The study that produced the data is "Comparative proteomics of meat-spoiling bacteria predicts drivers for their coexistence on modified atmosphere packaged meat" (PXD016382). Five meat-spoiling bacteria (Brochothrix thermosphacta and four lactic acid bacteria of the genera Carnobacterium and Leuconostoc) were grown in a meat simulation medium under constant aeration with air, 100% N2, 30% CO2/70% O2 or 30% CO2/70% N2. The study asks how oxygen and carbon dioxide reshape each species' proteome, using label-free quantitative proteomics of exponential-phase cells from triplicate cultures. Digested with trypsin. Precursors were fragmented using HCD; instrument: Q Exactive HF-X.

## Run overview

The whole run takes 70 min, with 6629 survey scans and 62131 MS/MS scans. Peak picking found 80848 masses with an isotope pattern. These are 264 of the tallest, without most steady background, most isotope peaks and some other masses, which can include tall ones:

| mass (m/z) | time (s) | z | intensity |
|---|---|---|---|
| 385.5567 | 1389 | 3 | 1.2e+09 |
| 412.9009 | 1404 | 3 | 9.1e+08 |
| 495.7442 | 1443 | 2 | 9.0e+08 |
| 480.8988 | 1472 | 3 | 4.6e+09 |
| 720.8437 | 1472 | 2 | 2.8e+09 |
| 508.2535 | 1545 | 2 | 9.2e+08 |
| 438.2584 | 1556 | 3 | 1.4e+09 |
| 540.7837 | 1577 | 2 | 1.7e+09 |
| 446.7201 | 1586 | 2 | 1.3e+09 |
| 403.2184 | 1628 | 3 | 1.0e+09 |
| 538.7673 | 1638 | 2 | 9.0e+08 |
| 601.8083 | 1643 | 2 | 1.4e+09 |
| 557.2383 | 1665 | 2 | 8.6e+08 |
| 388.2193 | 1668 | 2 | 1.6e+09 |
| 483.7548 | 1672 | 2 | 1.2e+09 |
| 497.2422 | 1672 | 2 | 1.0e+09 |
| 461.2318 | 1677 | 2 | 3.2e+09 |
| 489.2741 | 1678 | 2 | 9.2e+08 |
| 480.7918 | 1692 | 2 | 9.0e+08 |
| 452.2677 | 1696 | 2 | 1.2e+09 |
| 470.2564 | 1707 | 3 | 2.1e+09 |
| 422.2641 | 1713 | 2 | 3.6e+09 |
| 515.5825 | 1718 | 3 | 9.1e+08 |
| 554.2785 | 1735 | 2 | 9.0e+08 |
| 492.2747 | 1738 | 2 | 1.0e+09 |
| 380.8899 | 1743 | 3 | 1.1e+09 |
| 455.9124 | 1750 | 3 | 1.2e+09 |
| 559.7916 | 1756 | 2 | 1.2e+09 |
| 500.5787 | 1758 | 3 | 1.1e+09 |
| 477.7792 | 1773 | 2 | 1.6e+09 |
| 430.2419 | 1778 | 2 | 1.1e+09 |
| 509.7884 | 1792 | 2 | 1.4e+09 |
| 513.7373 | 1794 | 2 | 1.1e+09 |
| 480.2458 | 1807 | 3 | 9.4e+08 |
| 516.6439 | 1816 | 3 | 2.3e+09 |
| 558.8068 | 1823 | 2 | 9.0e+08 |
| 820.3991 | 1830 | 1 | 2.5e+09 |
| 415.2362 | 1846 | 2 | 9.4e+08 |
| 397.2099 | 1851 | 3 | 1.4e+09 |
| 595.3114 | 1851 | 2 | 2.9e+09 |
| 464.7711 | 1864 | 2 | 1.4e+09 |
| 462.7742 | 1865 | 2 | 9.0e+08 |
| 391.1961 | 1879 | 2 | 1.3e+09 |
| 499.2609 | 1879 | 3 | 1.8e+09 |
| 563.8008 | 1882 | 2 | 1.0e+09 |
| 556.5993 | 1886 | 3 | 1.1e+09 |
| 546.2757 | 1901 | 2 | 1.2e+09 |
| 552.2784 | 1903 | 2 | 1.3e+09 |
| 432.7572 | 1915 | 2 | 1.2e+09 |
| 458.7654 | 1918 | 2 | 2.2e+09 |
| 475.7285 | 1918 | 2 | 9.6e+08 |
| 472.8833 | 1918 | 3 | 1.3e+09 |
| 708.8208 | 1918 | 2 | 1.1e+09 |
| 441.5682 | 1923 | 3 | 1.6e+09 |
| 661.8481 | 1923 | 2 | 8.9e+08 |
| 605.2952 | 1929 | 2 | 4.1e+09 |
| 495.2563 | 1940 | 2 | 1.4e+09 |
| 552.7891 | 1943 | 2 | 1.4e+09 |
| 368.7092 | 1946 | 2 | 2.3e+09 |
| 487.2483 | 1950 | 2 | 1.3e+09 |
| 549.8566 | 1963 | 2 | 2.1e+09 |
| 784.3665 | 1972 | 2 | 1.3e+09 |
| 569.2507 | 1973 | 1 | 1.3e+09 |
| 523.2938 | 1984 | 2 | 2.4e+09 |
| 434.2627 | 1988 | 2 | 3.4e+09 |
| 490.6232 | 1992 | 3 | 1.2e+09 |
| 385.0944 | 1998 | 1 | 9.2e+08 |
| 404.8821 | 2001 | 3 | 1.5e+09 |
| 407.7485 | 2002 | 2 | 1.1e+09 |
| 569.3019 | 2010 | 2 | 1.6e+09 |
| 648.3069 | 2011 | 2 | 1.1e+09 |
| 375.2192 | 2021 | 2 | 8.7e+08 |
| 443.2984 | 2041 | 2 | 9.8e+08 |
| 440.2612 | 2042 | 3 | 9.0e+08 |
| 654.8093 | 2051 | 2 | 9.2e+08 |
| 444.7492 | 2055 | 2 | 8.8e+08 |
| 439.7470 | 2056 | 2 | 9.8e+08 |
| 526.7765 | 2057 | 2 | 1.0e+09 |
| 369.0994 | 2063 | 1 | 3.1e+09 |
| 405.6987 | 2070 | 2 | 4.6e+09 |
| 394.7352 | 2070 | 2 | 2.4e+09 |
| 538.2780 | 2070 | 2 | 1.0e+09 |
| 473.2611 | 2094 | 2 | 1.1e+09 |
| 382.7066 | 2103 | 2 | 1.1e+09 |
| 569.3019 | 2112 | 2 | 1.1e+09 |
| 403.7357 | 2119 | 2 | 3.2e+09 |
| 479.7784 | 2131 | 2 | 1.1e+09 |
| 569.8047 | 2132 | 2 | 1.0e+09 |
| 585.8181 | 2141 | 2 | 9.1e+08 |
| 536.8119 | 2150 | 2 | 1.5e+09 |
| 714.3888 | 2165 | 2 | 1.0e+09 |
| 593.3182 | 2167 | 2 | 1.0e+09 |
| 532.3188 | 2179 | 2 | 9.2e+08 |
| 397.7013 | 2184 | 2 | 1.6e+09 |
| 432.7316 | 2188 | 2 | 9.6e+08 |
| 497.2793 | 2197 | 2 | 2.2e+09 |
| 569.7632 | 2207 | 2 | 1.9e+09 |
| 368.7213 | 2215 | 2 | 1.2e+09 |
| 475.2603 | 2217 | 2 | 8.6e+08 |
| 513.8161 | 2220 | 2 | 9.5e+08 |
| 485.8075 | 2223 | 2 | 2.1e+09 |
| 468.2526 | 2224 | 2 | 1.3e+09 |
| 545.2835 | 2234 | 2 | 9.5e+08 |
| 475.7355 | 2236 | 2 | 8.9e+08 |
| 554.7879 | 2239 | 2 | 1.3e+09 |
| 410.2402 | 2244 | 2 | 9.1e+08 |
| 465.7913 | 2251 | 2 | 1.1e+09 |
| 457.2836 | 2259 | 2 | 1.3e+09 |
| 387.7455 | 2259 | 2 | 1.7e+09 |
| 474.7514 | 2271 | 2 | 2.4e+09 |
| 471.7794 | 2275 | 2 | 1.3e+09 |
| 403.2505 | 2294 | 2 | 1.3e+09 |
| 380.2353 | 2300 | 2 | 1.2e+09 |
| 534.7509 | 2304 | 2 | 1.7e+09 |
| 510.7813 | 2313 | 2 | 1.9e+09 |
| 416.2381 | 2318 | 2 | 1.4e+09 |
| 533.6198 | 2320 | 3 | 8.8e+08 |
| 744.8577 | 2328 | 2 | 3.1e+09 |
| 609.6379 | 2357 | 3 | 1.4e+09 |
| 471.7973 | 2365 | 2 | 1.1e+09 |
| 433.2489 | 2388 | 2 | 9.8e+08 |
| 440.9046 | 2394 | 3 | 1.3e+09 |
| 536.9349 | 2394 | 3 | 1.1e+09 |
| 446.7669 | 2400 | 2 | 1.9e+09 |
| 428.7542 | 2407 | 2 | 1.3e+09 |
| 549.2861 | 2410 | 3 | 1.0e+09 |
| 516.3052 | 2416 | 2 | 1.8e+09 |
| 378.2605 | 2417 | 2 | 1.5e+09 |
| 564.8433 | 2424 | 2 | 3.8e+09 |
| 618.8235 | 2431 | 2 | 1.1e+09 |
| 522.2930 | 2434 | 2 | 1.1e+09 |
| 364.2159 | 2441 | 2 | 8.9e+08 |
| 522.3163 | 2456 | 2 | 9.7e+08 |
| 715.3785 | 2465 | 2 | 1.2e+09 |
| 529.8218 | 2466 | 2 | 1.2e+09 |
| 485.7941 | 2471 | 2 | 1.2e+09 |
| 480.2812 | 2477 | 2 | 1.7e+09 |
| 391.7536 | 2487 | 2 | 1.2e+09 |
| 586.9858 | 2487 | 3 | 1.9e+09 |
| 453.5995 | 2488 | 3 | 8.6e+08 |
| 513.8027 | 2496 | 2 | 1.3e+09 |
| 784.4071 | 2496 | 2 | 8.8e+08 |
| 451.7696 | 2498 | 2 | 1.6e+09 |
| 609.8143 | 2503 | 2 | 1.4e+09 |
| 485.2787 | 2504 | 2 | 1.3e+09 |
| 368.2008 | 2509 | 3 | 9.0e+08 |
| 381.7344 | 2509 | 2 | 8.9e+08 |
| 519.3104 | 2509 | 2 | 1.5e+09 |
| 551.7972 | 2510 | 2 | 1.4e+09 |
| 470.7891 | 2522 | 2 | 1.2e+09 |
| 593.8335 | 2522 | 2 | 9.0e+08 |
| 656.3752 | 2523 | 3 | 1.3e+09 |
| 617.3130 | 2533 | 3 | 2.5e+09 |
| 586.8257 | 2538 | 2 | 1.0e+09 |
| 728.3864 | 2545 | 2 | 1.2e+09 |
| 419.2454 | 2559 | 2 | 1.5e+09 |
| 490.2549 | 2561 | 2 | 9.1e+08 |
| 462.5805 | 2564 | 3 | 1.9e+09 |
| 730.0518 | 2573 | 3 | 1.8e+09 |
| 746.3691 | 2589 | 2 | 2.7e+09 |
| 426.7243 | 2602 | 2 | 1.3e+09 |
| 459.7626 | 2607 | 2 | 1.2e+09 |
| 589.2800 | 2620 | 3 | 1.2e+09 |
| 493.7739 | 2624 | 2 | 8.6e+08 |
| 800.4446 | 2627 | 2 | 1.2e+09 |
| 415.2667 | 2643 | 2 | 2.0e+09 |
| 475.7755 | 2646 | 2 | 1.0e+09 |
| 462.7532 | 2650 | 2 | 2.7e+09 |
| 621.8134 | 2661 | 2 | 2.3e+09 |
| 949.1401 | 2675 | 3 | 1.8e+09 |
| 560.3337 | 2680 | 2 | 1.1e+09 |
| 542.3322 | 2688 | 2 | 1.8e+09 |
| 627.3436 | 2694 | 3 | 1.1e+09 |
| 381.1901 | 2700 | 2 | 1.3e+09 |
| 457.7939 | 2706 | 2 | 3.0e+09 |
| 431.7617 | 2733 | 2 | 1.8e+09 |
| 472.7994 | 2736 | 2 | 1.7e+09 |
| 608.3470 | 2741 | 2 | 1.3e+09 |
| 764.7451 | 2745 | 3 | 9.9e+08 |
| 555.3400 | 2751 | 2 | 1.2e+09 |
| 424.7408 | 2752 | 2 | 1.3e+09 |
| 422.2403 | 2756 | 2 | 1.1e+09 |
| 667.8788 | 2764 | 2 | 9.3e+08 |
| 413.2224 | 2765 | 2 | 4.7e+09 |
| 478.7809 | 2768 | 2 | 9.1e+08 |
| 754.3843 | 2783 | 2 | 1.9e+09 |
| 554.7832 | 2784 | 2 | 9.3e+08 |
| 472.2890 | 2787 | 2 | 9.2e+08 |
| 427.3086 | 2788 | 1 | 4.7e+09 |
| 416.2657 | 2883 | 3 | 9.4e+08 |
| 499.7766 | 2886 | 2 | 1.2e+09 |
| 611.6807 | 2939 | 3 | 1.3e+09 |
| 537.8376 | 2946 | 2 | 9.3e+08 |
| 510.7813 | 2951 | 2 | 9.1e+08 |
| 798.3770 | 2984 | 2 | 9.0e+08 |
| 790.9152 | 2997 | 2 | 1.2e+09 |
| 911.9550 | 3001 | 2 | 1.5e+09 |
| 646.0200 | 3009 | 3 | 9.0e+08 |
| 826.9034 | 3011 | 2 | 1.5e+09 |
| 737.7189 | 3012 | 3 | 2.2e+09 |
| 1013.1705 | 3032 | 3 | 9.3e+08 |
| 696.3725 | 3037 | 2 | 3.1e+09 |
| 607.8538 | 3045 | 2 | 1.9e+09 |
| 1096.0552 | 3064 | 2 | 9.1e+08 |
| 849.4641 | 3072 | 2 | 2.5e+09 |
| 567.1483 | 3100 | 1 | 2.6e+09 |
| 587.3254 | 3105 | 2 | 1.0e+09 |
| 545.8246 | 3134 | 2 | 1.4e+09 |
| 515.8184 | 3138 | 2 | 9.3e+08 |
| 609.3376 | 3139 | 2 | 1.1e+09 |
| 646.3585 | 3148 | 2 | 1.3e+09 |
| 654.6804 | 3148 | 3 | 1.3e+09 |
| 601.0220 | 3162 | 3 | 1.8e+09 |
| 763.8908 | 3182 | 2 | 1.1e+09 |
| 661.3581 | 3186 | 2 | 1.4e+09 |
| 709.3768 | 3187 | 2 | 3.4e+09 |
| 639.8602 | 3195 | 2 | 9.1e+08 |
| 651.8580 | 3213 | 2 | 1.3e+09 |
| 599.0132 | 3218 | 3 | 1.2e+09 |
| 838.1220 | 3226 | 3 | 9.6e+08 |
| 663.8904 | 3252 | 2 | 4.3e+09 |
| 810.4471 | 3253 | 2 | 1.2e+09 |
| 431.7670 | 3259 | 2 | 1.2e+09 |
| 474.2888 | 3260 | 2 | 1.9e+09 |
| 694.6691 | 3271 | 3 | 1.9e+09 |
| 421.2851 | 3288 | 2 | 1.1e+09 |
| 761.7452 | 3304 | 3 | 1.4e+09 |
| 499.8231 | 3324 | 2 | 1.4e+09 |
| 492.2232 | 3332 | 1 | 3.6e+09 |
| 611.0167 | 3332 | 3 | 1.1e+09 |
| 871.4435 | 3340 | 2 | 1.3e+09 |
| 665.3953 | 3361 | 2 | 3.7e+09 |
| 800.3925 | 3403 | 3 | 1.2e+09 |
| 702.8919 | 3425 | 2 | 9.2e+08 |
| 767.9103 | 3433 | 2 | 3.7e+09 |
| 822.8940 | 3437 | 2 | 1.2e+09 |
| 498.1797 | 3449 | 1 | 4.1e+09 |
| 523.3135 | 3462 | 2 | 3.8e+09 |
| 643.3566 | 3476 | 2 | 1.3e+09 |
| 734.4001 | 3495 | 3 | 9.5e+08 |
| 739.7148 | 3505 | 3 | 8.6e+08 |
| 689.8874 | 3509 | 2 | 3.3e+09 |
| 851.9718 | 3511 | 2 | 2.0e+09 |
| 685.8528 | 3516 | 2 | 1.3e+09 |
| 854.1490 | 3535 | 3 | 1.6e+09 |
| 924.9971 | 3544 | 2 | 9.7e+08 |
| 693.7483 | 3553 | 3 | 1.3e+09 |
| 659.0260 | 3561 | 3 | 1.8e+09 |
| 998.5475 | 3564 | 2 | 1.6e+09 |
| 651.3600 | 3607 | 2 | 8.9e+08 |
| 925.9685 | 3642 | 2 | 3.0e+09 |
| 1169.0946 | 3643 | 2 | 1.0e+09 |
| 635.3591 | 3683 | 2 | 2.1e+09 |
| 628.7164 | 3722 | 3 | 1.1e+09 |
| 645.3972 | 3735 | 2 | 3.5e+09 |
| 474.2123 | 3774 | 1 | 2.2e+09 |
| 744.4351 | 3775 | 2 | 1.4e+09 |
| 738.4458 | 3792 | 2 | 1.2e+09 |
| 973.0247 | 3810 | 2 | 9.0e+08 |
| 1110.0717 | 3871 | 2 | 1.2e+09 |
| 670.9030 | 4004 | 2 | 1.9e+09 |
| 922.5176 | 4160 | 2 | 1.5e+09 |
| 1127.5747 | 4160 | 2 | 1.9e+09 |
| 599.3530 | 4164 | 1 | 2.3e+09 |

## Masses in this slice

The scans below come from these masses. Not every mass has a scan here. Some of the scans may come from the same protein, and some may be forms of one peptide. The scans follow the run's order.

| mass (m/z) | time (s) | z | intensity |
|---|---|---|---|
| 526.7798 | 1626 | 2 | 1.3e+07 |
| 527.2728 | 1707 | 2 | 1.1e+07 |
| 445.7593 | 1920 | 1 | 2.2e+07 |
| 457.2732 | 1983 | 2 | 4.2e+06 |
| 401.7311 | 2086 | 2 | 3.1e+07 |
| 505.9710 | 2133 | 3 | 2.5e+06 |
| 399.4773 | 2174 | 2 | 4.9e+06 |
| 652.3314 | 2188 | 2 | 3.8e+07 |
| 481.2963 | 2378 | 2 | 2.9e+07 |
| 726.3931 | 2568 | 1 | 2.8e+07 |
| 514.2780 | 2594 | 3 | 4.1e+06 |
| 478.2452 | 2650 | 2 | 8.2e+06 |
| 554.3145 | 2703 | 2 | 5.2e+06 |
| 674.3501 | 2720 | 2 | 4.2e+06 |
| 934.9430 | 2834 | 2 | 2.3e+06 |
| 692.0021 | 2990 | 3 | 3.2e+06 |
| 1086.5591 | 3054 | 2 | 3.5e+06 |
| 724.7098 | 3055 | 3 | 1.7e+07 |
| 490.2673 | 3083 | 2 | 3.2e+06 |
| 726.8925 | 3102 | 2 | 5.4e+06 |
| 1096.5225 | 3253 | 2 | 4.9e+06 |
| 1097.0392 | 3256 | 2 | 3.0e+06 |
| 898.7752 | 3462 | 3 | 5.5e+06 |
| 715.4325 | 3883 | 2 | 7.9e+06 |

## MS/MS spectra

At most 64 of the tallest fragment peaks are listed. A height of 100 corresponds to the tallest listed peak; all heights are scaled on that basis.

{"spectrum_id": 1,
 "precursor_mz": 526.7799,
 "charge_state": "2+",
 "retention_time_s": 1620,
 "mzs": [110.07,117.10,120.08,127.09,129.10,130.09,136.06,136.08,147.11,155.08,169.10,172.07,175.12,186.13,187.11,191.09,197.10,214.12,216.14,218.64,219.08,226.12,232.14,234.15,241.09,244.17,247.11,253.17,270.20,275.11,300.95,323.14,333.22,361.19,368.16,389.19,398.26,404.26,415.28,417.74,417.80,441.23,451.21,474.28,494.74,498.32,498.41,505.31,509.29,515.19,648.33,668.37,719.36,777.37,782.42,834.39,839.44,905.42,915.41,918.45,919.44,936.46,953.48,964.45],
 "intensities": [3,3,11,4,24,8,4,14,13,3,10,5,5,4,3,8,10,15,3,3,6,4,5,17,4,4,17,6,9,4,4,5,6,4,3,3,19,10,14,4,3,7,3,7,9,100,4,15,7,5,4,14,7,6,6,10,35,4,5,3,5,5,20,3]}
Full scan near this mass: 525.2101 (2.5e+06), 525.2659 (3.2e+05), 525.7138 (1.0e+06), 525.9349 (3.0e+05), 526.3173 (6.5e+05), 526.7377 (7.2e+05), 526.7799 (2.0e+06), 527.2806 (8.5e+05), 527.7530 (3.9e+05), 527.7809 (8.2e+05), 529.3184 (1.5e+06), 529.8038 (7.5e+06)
Fragment ions:
147.11 y1
234.15 y2
333.22 y3
404.26 y4
505.31 y5
668.37 y6
782.42 y7
839.44 y8
953.48 y9
214.12 b2
129.10 y1-18
130.09 y1-17
216.14 y2-18
936.46 y9-17
197.10 b2-17
368.16 b4-17
186.13 a2
136.08 immonium Y
Possible identities:
1) VNGNYTAVSK, secure, 99%

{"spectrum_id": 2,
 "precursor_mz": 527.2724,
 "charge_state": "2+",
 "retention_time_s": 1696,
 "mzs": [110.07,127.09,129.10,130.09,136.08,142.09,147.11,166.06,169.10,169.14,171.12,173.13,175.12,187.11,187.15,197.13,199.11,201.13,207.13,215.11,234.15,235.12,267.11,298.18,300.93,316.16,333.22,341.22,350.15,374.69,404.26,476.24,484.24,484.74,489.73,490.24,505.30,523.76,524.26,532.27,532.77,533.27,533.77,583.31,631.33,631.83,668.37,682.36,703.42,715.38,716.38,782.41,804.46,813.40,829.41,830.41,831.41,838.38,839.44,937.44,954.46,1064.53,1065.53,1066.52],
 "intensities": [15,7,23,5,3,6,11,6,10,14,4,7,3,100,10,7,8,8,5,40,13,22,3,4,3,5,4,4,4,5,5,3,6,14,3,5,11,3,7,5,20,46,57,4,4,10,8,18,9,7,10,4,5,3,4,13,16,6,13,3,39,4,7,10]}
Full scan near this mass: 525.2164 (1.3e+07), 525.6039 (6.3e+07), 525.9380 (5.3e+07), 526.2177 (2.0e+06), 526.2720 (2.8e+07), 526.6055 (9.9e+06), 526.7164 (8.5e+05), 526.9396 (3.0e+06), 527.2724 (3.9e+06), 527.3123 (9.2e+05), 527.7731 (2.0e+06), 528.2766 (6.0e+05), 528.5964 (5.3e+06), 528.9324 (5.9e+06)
Relative to scan 1, this peptide measures about 0.98 Da heavier. Recurring here: that scan's y1, y2, y3, y4, y5, y6, y7 and y8. Shifted by that mass: scan 1's b2 to 215.11, y9 to 954.46.
Fragment ions:
147.11 y1
234.15 y2
333.22 y3
404.26 y4
505.30 y5
668.37 y6
782.41 y7
839.44 y8
954.46 y9
215.11 b2
129.10 y1-18
130.09 y1-17
937.44 y9-17
187.11 a2
136.08 immonium Y
Possible identities:
1) VN(+0.98)GNYTAVSK, secure, 99%

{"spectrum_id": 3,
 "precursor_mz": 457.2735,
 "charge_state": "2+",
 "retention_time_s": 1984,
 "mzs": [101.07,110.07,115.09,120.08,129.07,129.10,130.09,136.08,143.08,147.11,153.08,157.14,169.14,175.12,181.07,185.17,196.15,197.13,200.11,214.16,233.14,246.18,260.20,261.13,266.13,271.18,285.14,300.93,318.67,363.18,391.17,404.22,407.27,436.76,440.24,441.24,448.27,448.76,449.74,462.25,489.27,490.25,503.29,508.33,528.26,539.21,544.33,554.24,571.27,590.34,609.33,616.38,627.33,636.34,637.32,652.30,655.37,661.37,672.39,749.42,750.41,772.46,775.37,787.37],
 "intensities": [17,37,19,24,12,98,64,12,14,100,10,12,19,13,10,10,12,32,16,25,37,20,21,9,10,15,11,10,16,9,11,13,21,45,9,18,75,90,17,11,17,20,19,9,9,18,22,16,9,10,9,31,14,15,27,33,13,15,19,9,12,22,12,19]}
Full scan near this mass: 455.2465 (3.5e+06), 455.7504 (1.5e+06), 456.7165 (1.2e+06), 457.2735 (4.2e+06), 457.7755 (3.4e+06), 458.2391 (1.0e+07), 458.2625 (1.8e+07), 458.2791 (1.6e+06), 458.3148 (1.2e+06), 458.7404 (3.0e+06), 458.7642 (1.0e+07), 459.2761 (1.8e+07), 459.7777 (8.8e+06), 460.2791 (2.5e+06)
Fragment ions:
147.11 y1
260.20 y2
407.27 y3
544.33 y4
672.39 y5
129.10 y1-18
130.09 y1-17
655.37 y5-17
489.27 b4-18
490.25 b4-17
636.34 b5-18
637.32 b5-17
318.67 b5-18^2
749.42 b6-18
750.41 b6-17
101.07 a1
214.16 a2
448.27 prec-18^2
448.76 prec-17^2
266.13 internal-QH
285.14 internal-HF
110.07 immonium H
120.08 immonium F
Possible identities:
1) QIQHFLK, secure, 99%
Looks chimeric with: AAGVIVAADK (2+), giving b2 143.08, b3 200.11, y4 404.22, y5 503.29, y6 616.38, y8 772.46

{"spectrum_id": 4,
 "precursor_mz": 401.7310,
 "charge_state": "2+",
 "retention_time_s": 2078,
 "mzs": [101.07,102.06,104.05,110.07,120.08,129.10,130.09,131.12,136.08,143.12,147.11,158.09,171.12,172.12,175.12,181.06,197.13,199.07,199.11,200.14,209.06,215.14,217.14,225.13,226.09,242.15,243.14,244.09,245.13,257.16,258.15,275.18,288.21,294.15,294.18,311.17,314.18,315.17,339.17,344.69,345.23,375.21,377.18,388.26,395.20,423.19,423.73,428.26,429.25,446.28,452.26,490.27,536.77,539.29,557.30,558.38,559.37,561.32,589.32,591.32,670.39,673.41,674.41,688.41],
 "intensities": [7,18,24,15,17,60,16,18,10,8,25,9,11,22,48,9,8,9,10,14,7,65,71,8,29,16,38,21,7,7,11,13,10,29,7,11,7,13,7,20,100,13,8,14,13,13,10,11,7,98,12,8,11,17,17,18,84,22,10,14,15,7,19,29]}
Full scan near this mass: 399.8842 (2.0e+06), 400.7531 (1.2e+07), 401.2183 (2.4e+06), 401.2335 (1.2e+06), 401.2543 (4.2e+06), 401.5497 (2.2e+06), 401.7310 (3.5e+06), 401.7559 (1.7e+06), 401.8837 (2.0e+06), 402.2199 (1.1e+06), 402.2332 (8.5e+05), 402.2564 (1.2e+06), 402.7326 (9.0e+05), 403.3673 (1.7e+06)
Fragment ions:
175.12 y1
288.21 y2
345.23 y3
446.28 y4
559.37 y5
673.41 y6
244.09 b2
158.09 y1-17
429.25 y4-17
226.09 b2-18
339.17 b3-18
102.06 a1
Possible identities:
1) ENLTGLR, probable, 95%

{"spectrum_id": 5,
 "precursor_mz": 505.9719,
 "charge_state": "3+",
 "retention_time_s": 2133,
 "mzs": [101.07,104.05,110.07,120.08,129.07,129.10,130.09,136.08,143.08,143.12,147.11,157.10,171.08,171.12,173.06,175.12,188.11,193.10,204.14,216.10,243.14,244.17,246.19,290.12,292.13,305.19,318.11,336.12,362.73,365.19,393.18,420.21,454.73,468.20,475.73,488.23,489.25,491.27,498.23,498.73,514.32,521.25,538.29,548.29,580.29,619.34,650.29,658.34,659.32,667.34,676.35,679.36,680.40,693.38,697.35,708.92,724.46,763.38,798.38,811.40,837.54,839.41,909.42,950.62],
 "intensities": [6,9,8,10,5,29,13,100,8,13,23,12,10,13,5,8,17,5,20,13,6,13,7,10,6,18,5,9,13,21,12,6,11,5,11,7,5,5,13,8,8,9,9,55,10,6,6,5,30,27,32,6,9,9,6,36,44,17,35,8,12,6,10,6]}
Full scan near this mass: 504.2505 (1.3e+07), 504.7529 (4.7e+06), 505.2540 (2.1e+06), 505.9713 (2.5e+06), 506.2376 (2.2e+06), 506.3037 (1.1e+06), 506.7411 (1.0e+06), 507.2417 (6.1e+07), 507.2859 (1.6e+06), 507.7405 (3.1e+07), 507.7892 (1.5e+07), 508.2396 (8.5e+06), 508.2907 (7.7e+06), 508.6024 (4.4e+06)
Fragment ions:
147.11 y1
244.17 y2
514.32 y4
724.46 y6
362.73 y6^2
837.54 y7
950.62 y8
680.40 y12^2
708.92 y13^2
157.10 b2
679.36 b7
130.09 y1-17
129.10 a2
110.07 immonium H
Possible identities:
1) VGANSHLLPINRPK, secure, 99%

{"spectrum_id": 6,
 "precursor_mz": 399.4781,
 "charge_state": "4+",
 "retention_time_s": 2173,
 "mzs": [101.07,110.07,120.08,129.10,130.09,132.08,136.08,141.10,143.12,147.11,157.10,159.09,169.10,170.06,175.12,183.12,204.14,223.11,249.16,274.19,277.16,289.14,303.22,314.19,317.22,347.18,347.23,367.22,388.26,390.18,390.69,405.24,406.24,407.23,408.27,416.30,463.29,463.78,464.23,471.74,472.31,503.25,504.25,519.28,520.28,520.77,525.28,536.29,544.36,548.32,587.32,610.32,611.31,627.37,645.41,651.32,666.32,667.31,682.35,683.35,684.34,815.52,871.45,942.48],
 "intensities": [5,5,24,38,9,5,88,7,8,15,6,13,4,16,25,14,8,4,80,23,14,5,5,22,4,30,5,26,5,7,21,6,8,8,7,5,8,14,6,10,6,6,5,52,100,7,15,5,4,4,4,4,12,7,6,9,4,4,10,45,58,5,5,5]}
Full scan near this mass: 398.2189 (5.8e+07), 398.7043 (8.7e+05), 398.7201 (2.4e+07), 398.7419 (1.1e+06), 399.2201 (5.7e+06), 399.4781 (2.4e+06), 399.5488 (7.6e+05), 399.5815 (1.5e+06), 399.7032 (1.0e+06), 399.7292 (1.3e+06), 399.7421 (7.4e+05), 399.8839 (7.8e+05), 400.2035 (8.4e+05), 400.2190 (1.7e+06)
Fragment ions: no assignments
Possible identities: unknown

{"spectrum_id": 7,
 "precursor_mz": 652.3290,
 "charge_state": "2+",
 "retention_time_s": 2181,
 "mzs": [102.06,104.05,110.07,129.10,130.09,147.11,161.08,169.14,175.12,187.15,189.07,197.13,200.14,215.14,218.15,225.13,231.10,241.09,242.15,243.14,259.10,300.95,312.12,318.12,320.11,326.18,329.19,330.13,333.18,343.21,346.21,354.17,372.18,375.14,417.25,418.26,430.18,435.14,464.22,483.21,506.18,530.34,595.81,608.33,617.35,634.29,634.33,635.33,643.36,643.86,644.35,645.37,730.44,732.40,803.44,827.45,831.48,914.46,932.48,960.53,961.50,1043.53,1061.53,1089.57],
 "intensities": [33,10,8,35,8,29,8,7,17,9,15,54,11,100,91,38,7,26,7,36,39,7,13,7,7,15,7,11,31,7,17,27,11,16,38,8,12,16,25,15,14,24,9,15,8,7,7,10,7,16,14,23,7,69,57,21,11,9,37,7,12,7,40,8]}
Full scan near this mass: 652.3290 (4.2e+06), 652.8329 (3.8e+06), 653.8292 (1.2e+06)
Fragment ions:
147.11 y1
218.15 y2
346.21 y3
417.25 y4
530.34 y5
645.37 y6
732.40 y7
803.44 y8
932.48 y9
1061.53 y10
243.14 b2
372.18 b3
129.10 y1-18
130.09 y1-17
200.14 y2-18
329.19 y3-17
914.46 y9-18
225.13 b2-18
354.17 b3-18
483.21 b4-18
102.06 a1
215.14 a2
231.10 internal-EE-28
241.09 internal-EE-18
259.10 internal-EE
312.12 internal-EEA-18
330.13 internal-EEA
Possible identities:
1) ELEEASDIAQAK, secure, 99%

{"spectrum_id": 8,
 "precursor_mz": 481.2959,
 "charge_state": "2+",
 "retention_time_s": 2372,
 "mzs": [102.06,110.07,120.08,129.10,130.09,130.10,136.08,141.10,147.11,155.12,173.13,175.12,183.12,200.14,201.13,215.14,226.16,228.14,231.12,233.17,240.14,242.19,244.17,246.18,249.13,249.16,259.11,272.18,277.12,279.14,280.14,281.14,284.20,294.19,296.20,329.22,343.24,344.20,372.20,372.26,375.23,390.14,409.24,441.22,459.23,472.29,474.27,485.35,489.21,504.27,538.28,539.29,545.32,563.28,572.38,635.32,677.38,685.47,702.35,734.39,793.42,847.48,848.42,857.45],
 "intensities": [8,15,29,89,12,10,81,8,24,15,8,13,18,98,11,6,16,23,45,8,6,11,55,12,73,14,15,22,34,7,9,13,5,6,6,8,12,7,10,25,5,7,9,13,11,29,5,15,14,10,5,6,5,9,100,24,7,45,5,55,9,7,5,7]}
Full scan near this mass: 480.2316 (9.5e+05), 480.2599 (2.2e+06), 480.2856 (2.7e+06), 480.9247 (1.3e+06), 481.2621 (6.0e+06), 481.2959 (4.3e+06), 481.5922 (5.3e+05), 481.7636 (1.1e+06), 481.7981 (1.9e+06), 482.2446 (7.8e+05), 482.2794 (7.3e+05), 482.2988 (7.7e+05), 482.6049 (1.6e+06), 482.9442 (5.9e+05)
Fragment ions:
147.11 y1
244.17 y2
372.26 y3
485.35 y4
572.38 y5
685.47 y6
343.24 y6^2
277.12 b2
129.10 y1-18
130.09 y1-17
226.16 y2-18
259.11 b2-18
372.20 b3-18
459.23 b4-18
102.06 a1
249.13 a2
472.29 prec-18^2
329.22 internal-SLK
120.08 immonium F
Possible identities:
1) EFISLKPK, secure, 99%

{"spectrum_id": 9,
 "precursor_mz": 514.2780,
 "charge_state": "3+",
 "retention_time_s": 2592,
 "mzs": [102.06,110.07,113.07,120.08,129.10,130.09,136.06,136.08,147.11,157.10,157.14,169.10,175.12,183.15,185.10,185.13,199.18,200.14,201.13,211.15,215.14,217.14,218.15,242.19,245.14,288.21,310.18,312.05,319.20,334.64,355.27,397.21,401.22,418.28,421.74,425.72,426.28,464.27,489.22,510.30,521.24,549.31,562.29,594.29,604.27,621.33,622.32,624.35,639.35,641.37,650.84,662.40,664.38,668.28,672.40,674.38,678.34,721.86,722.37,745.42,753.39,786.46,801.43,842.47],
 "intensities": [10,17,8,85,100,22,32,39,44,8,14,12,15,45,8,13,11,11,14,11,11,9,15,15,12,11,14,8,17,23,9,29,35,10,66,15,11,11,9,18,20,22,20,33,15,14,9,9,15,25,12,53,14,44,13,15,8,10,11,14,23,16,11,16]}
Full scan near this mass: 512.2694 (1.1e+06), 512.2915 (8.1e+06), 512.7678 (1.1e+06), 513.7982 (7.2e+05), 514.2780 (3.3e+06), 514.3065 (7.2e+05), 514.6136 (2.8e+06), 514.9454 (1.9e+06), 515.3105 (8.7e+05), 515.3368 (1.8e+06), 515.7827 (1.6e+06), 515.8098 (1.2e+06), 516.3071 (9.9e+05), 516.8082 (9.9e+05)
Fragment ions:
147.11 y1
310.18 y2
397.21 y3
510.30 y4
639.35 y5
753.39 y6
157.10 b3^2
426.28 b4
641.37 b6
129.10 y1-18
130.09 y1-17
621.33 y5-18
622.32 y5-17
624.35 b6-17
102.06 immonium E
120.08 immonium F
136.08 immonium Y
Possible identities:
1) KPSITNFNELSYK, secure, 99%

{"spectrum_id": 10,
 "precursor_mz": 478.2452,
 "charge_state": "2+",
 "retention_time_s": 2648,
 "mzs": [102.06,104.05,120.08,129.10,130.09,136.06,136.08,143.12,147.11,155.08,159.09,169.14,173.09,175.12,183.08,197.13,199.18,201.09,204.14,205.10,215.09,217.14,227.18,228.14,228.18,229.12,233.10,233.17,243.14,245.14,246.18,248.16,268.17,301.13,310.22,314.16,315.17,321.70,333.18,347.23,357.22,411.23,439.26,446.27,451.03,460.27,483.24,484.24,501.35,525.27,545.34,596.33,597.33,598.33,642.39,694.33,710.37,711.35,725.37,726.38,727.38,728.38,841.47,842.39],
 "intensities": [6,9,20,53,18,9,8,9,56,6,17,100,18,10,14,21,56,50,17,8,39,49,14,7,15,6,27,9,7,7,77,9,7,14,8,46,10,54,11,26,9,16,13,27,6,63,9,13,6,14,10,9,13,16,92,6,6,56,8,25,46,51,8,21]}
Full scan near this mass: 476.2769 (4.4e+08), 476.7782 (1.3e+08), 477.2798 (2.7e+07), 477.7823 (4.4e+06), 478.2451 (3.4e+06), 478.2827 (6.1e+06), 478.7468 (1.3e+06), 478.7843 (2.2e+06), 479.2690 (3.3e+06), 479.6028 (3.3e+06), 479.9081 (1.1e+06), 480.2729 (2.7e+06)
Fragment ions:
147.11 y1
248.16 y2
411.23 y3
525.27 y4
711.35 y5
842.39 y6
245.14 b2
129.10 y1-18
130.09 y1-17
694.33 y5-17
217.14 a2
104.05 immonium M
136.08 immonium Y
159.09 immonium W
Possible identities:
1) LMWNYTK, secure, 99%
Looks chimeric with: EAIPVLEGK (2+), giving b2 201.09, y2 204.14, y3 333.18, y4 446.27, y5 545.34, y6 642.39

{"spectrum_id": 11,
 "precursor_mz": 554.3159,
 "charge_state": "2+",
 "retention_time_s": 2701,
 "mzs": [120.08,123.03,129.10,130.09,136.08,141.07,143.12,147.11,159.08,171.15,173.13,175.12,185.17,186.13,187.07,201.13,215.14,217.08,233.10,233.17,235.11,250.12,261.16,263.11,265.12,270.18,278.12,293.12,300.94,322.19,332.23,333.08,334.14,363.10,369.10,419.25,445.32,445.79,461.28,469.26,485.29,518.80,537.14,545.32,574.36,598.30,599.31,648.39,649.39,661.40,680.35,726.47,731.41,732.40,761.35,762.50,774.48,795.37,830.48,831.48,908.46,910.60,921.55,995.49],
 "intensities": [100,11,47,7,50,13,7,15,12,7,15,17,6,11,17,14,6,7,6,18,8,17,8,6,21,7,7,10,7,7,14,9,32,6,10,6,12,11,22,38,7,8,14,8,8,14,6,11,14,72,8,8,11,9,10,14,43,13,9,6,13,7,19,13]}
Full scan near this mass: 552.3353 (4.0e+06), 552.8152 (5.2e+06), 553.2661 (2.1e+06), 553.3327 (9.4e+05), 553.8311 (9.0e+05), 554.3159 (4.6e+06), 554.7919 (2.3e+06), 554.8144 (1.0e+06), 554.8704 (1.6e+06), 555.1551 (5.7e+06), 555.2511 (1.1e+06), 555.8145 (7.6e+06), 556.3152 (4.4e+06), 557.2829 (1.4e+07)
Fragment ions:
147.11 y1
332.23 y3
445.32 y4
574.36 y5
661.40 y6
774.48 y7
921.55 y8
461.28 y8^2
518.80 y9^2
187.07 b2
334.14 b3
129.10 y1-18
130.09 y1-17
159.08 a2
120.08 immonium F
Possible identities:
1) ADFLSEIGKK, secure, 99%

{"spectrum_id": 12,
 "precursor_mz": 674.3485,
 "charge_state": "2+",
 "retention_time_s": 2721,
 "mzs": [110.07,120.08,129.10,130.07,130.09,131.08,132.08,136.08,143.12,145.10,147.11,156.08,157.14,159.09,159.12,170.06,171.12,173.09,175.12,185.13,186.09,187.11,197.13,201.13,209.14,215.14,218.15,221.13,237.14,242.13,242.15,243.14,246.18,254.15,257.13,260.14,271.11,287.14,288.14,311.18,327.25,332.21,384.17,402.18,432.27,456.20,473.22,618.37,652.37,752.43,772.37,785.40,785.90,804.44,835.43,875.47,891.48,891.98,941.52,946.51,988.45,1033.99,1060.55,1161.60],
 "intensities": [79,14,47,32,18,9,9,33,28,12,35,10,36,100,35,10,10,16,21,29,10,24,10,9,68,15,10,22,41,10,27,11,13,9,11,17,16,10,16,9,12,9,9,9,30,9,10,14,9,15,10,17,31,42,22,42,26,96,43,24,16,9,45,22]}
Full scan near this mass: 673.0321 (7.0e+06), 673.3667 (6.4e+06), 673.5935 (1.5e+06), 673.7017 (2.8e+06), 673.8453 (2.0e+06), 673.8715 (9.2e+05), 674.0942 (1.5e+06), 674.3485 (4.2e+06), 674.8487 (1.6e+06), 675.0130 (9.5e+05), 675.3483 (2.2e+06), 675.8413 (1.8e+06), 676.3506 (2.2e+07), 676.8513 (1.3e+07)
Fragment ions:
147.11 y1
246.18 y2
432.27 y3
618.37 y5
804.44 y7
875.47 y8
946.51 y9
1060.55 y10
1161.60 y11
288.14 b2
402.18 b3
473.22 b4
129.10 y1-18
130.09 y1-17
384.17 b3-18
456.20 b4-17
260.14 a2
257.13 internal-NAA
287.14 internal-TNA
159.09 immonium W
Possible identities:
1) WTNAAGESVWVK, secure, 99%

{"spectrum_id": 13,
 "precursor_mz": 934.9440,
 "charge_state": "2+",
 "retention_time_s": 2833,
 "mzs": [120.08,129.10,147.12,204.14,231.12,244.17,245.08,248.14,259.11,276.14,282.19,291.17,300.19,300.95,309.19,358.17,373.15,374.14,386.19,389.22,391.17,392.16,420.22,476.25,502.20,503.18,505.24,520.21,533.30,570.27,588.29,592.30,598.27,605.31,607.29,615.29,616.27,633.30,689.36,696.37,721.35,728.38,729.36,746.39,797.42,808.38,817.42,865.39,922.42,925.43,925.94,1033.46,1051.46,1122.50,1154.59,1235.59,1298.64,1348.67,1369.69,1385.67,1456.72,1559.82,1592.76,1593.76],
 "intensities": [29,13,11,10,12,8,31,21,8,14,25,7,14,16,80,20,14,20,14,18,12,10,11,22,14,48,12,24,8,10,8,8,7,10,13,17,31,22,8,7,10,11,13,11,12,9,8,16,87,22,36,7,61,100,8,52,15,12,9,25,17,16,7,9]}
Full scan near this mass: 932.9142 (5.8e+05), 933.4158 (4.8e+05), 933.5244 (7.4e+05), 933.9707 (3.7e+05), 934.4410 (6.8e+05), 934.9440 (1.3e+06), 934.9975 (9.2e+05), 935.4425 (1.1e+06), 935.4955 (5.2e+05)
Fragment ions:
147.12 y1
389.22 y4
476.25 y5
607.29 y6
865.39 y9
922.42 y10
1051.46 y11
1122.50 y12
1235.59 y13
1348.67 y14
276.14 b2
391.17 b3
520.21 b4
633.30 b5
817.42 b7
129.10 y1-18
259.11 b2-17
373.15 b3-18
374.14 b3-17
502.20 b4-18
503.18 b4-17
615.29 b5-18
616.27 b5-17
728.38 b6-18
729.36 b6-17
248.14 a2
925.43 prec-18^2
925.94 prec-17^2
245.08 internal-DE
358.17 internal-DEL
120.08 immonium F
Possible identities:
1) QFDELLAEGGSNMSGGQK as its M+1 isotope, secure, 99%

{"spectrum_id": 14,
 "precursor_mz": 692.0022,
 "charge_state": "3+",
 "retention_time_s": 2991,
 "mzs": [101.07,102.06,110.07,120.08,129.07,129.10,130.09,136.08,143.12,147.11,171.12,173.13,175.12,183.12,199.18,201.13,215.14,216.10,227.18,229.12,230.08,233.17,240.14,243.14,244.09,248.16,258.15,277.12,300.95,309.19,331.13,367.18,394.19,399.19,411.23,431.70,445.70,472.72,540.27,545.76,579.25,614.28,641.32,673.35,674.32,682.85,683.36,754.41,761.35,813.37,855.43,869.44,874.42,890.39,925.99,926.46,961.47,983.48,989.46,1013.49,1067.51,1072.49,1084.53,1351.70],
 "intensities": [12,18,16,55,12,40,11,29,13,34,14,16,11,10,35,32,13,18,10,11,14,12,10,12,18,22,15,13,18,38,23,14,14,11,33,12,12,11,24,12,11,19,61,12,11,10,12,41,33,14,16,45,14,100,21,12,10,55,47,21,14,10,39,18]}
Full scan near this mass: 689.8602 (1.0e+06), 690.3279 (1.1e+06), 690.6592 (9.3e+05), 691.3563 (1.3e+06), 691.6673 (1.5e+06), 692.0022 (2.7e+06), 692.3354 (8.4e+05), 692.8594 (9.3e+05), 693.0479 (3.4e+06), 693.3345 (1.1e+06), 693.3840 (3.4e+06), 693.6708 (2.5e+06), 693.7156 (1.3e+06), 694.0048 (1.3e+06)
Fragment ions:
147.11 y1
248.16 y2
411.23 y3
540.27 y4
641.32 y5
754.41 y6
869.44 y7
983.48 y8
1084.53 y9
129.07 b2
394.19 b5
614.28 b7
761.35 b8
890.39 b9
445.70 b9^2
989.46 b10
545.76 b11^2
129.10 y1-18
130.09 y1-17
1067.51 y9-17
1072.49 b11-18
101.07 a2
961.47 a10
173.13 internal-VT-28
183.12 internal-VT-18
201.13 internal-VT
215.14 internal-LT
216.10 internal-TN
229.12 internal-EV
230.08 internal-ND
277.12 internal-FE
331.13 internal-TND
102.06 immonium E
110.07 immonium H
120.08 immonium F
136.08 immonium Y
Possible identities:
1) GAGAHGYFEVTNDLTEYTK as its M+1 isotope, secure, 99%

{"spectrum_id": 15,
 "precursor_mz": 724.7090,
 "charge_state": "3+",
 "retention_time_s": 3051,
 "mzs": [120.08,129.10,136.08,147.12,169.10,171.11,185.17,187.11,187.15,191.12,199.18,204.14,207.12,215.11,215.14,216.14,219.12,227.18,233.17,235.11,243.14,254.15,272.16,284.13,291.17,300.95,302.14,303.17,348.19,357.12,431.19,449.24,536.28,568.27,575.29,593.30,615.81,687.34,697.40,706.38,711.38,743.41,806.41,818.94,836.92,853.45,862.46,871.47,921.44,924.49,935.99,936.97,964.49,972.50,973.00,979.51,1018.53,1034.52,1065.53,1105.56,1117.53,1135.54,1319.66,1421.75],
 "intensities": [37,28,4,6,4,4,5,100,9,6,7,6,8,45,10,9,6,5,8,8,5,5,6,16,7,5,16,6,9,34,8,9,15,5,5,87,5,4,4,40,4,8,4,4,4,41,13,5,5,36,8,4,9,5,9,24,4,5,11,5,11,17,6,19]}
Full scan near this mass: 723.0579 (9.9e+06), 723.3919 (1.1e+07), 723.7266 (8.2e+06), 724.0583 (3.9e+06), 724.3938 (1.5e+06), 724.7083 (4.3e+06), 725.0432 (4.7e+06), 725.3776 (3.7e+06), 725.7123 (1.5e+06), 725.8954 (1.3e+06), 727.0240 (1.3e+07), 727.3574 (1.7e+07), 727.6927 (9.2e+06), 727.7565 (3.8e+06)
Fragment ions:
147.12 y1
204.14 y2
291.17 y3
348.19 y4
449.24 y5
536.28 y6
593.30 y7
706.38 y8
853.45 y9
924.49 y10
1421.75 y15
711.38 y15^2
818.94 y17^2
862.46 y18^2
935.99 y19^2
979.51 y20^2
215.11 b2
302.14 b3
1135.54 b11
568.27 b11^2
1319.66 b13
129.10 y1-18
575.29 y7-18
284.13 b3-18
431.19 b4-18
1117.53 b11-18
615.81 b12-18^2
187.11 a2
171.11 internal-IG
187.15 internal-TI-28
191.12 internal-AF-28
207.12 internal-SF-28
215.14 internal-TI
216.14 internal-SK
219.12 internal-AF
235.11 internal-SF
303.17 internal-SSK
120.08 immonium F
Possible identities:
1) DVSFSSKPGETIAFIGSTGSGK, secure, 99%

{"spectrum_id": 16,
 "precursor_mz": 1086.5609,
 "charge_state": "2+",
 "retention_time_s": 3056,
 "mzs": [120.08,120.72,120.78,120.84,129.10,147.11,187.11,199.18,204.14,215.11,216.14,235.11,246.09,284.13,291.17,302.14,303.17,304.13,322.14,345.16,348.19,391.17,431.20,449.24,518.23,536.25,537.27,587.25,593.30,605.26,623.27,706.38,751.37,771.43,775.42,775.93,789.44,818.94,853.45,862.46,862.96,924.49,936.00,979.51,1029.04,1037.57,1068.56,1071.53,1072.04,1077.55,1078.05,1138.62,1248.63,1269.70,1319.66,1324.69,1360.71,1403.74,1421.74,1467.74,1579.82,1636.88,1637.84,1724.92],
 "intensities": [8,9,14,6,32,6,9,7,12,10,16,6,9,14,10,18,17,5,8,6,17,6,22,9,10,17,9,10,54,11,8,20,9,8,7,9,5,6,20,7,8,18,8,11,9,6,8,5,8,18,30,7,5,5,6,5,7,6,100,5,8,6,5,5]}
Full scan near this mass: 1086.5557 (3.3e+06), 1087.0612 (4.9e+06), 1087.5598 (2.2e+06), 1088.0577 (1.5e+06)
The same neutral mass as scan 15, at another charge and at about the same time. The peaks in common include scan 15's y8, y9, y10, y15, y17^2, y18^2, y19^2 and y20^2.
Fragment ions:
147.11 y1
204.14 y2
291.17 y3
348.19 y4
449.24 y5
593.30 y7
706.38 y8
853.45 y9
924.49 y10
1037.57 y11
1138.62 y12
1324.69 y14
1421.74 y15
775.42 y16^2
1636.88 y17
818.94 y17^2
862.46 y18^2
936.00 y19^2
979.51 y20^2
1029.04 y21^2
215.11 b2
302.14 b3
623.27 b6
751.37 b7
1248.63 b12
1319.66 b13
1579.82 b15
129.10 y1-18
1403.74 y15-18
284.13 b3-18
431.20 b4-18
518.23 b5-18
605.26 b6-18
187.11 a2
1077.55 prec-18^2
1078.05 prec-17^2
216.14 internal-SK
235.11 internal-SF
303.17 internal-SSK
304.13 internal-SFS-18
322.14 internal-SFS
120.08 immonium F
775.93 y16^2+i
862.96 y18^2+i
Possible identities:
1) DVSFSSKPGETIAFIGSTGSGK, secure, 99%

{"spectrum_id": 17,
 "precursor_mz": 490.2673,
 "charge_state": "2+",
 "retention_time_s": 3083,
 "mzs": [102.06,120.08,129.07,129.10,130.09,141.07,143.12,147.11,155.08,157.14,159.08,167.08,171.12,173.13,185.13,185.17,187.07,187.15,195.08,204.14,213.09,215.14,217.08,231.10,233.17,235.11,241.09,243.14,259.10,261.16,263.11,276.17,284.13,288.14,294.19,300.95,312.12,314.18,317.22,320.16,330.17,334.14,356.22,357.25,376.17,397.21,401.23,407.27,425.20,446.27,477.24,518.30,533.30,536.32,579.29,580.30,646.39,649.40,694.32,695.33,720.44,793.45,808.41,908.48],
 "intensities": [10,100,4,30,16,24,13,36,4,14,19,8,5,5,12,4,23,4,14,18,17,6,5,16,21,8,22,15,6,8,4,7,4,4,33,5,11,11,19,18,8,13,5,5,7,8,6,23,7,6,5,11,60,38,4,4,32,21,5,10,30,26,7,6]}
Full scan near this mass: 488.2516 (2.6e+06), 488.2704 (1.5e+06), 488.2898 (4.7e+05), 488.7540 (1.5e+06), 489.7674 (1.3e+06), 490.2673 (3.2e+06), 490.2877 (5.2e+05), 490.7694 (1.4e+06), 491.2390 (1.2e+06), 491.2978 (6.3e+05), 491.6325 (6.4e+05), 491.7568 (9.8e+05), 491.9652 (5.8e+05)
Relative to scan 11, this peptide measures about 128.10 Da lighter. Recurring here: scan 11's b2, b3 and y1. Shifted by that mass: that scan's y3 to 204.14 (y2 here), y4 to 317.22 (y3 here), y5 to 446.27 (y4 here), y6 to 533.30 (y5 here), y7 to 646.39 (y6 here).
Fragment ions:
147.11 y1
204.14 y2
317.22 y3
446.27 y4
533.30 y5
646.39 y6
793.45 y7
908.48 y8
187.07 b2
334.14 b3
129.10 y1-18
130.09 y1-17
159.08 a2
330.17 internal-LSE
477.24 internal-FLSE
102.06 immonium E
120.08 immonium F
Possible identities:
1) ADFLSEIGK, secure, 99%

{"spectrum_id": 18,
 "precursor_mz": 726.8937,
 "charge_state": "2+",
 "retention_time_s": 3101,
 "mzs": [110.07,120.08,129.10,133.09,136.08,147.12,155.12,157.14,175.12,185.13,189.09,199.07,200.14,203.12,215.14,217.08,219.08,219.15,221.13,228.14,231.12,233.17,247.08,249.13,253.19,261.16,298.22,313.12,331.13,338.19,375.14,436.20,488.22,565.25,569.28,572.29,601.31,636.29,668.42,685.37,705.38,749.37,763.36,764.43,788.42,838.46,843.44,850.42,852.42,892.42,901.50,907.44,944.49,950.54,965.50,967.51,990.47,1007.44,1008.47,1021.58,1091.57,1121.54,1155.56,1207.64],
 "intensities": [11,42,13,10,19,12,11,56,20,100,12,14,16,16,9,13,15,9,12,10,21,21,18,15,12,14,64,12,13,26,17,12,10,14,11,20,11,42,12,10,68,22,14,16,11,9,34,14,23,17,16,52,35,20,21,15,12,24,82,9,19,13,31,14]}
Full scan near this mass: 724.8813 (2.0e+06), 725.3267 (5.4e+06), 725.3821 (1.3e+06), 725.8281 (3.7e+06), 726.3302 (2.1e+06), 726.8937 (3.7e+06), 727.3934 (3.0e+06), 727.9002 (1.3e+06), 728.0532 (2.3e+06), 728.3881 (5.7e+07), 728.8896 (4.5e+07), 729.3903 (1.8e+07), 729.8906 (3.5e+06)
Fragment ions:
175.12 y1
436.20 y3
565.25 y4
636.29 y5
749.37 y6
850.42 y7
907.44 y8
1155.56 y10
185.13 b2
298.22 b3
572.29 y5-64
685.37 y6-64
843.44 y8-64
944.49 y9-64
1091.57 y10-64
569.28 y10-18^2
157.14 a2
215.14 internal-TI
221.13 internal-FT-28
233.17 internal-LF-28
249.13 internal-FT
261.16 internal-LF
120.08 immonium F
Possible identities:
1) ALLFTGTIAENM(+15.99)R, probable, 90%

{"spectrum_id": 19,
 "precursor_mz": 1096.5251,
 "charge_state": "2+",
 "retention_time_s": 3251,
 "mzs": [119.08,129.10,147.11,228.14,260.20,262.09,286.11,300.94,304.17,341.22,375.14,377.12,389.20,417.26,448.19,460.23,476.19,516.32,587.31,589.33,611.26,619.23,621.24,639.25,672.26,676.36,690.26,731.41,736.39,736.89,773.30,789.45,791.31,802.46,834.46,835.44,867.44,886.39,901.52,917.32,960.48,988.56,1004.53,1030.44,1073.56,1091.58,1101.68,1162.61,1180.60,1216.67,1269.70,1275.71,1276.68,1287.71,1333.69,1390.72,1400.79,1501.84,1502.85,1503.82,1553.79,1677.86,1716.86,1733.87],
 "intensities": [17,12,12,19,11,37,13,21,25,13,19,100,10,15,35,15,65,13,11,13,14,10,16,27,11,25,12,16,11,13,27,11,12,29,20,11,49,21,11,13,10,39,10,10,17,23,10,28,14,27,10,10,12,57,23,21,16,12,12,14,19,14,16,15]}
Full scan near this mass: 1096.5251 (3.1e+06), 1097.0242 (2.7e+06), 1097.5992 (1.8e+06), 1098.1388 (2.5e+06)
Fragment ions:
589.33 y5
676.36 y6
789.45 y7
1004.53 y9
1091.58 y10
1162.61 y11
1390.72 y13
1553.79 y14
1716.86 y15
262.09 b2
377.12 b3
476.19 b4
639.25 b5
1030.44 b8
1073.56 y10-18
621.24 b5-18
448.19 a4
611.26 a5
375.14 internal-C(+57.02)DV
Possible identities:
1) TC(+57.02)DVYYDIASSQLSKEELA, secure, 99%

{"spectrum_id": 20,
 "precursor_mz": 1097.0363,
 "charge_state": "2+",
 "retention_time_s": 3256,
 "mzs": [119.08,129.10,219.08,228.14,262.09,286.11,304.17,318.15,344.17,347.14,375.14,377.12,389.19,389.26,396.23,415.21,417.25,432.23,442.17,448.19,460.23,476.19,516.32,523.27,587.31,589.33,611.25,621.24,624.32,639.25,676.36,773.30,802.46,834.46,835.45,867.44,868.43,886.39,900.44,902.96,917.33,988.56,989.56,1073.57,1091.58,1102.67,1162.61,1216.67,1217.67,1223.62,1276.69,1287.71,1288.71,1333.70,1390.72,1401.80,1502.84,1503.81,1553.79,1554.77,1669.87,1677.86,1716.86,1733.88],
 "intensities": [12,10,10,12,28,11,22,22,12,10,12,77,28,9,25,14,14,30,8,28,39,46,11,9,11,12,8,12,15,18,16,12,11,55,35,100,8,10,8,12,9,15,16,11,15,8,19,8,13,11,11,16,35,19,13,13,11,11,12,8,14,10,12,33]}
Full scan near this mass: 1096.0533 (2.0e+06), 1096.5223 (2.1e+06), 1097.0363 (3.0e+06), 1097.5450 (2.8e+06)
Fragment ions:
589.33 y5
676.36 y6
1091.58 y10
1162.61 y11
1390.72 y13
1553.79 y14
1716.86 y15
262.09 b2
377.12 b3
476.19 b4
639.25 b5
917.33 b7
1073.57 y10-18
621.24 b5-18
448.19 a4
611.25 a5
375.14 internal-C(+57.02)DV
442.17 internal-YYD
Possible identities:
1) TC(+57.02)DVYYDIASSQLSKEELA as its M+1 isotope, probable, 90%

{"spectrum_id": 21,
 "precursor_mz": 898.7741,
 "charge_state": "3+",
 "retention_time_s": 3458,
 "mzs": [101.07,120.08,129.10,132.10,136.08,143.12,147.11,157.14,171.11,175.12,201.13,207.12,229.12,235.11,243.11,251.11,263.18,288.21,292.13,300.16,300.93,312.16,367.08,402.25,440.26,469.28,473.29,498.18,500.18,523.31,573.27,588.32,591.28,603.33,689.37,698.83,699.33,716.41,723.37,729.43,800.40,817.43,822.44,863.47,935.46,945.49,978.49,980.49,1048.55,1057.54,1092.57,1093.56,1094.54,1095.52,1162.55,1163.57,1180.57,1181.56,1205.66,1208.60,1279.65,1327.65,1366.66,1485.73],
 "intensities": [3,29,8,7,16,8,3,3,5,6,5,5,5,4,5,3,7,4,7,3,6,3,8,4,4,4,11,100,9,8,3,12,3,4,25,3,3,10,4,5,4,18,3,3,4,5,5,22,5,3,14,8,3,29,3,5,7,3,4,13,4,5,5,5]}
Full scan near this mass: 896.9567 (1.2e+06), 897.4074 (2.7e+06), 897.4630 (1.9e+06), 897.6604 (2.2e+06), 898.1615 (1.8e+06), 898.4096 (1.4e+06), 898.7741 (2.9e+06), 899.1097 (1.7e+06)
Fragment ions:
175.12 y1
288.21 y2
402.25 y3
473.29 y4
588.32 y5
689.37 y6
817.43 y7
980.49 y8
1095.52 y9
1208.60 y10
1279.65 y11
1366.66 y12
440.26 b4
603.33 b5
716.41 b6
863.47 b7
978.49 b8
1180.57 b10
1327.65 b11
1485.73 b13
800.40 y7-17
1162.55 b10-18
698.83 b12-18^2
699.33 b12-17^2
201.13 internal-LD-28
207.12 internal-SF-28
229.12 internal-LD
235.11 internal-SF
292.13 internal-YQ
300.16 internal-ALD
312.16 internal-PDV
101.07 immonium Q
120.08 immonium F
136.08 immonium Y
Possible identities:
1) KPDVYIFDDSFSALDYQTDANLR as its M+1 isotope, secure, 99%

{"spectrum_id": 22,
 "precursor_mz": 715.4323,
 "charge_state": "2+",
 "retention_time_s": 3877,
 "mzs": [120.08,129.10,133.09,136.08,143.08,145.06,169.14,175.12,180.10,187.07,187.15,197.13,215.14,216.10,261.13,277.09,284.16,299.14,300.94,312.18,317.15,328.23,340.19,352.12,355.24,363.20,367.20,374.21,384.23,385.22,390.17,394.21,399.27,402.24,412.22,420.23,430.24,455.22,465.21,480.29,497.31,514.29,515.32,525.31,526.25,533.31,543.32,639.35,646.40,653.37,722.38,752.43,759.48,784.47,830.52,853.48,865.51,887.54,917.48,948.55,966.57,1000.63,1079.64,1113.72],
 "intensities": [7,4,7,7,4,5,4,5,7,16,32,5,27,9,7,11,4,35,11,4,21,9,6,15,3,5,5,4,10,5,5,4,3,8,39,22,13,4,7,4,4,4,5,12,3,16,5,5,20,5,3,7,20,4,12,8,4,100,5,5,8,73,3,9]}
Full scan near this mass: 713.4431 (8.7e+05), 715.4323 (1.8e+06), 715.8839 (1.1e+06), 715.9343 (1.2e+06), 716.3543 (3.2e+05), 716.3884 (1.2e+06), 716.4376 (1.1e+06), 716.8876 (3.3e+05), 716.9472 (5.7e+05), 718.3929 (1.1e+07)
Fragment ions:
175.12 y1
363.20 y3
420.23 y4
533.31 y5
646.40 y6
759.48 y7
830.52 y8
887.54 y9
1000.63 y10
1113.72 y11
145.06 b2
216.10 b3
317.15 b4
430.24 b5
543.32 b6
784.47 b9
299.14 b4-18
412.22 b5-18
525.31 b6-18
653.37 b8-18
402.24 a5
515.32 a6
355.24 internal-ILGA
Possible identities:
1) SGATILGAILLGTSR, probable, 90%
2) SGATIIGAIILGTSR, outside chance, 10%
Looks chimeric with: TLLADPELLLM(+15.99)EG (2+), giving b2 215.14, b3 328.23, y3 352.12, b4 399.27, y4 465.21, b5 514.29, b8 853.48, y8 917.48, b9 966.57

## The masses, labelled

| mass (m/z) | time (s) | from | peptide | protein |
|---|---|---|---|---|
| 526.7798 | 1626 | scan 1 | VNGNYTAVSK | ABC transporter ATP-binding protein (A0AAW9K7V0) |
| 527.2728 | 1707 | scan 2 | VN(+0.98)GNYTAVSK | ABC transporter ATP-binding protein (A0AAW9K7V0) |
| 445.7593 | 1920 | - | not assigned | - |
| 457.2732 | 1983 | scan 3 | QIQHFLK | Catalase (A0AAW9JRT4) |
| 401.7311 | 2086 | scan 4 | ENLTGLR | ABC transporter ATP-binding protein (A0AAW9K7V0) |
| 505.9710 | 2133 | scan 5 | VGANSHLLPINRPK | Catalase (A0AAW9JRT4) |
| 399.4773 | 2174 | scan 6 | not assigned | - |
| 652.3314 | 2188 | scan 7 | ELEEASDIAQAK | ABC transporter ATP-binding protein (A0AAW9K7V0) |
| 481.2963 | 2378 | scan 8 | EFISLKPK | ABC transporter ATP-binding protein (A0AAW9K7V0) |
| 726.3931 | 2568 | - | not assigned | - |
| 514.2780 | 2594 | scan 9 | KPSITNFNELSYK | uppP |
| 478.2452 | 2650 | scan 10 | LMWNYTK | ABC transporter ATP-binding protein (A0AAW9K7V0) |
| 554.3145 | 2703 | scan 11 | ADFLSEIGKK | Catalase (A0AAW9JRT4) |
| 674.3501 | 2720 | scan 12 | WTNAAGESVWVK | Catalase (A0AAW9JRT4) |
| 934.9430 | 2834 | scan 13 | QFDELLAEGGSNMSGGQK as its M+1 isotope | ABC transporter ATP-binding protein (A0AAW9K7V0) |
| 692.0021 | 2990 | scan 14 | GAGAHGYFEVTNDLTEYTK as its M+1 isotope | Catalase (A0AAW9JRT4) |
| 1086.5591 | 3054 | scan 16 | DVSFSSKPGETIAFIGSTGSGK | ABC transporter ATP-binding protein (A0AAW9K7V0) |
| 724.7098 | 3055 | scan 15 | DVSFSSKPGETIAFIGSTGSGK | ABC transporter ATP-binding protein (A0AAW9K7V0) |
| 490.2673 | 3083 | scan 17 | ADFLSEIGK | Catalase (A0AAW9JRT4) |
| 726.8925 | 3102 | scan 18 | ALLFTGTIAENM(+15.99)R | ABC transporter ATP-binding protein (A0AAW9K7V0) |
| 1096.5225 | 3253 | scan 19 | TC(+57.02)DVYYDIASSQLSKEELA | ABC transporter ATP-binding protein (A0AAW9K7V0) |
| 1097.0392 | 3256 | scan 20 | TC(+57.02)DVYYDIASSQLSKEELA as its M+1 isotope | ABC transporter ATP-binding protein (A0AAW9K7V0) |
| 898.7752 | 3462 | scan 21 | KPDVYIFDDSFSALDYQTDANLR as its M+1 isotope | ABC transporter ATP-binding protein (A0AAW9K7V0) |
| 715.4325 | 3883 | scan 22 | SGATILGAILLGTSR | uppP |

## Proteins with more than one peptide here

- Scans 1, 2, 4, 7, 8, 10, 13, 15, 16, 18, 19, 20 and 21: 10 peptides of ABC transporter ATP-binding protein (RAK27_16595, A0AAW9K7V0). These scans cover residues 3-9, 197-203, 221-230, 352-373, 417-429, 439-476, 488-510 and 558-576 of its 576 residues.
- Scans 3, 5, 11, 12, 14 and 17: 6 peptides of Catalase (RAK27_11075, A0AAW9JRT4). These scans cover residues 63-91, 207-218, 351-364 and 462-468 of its 485 residues.
- Scans 9 and 22: 2 peptides of Undecaprenyl-diphosphatase (uppP, A0AAW9JXG2). These scans cover residues 141-153 and 173-187 of its 274 residues.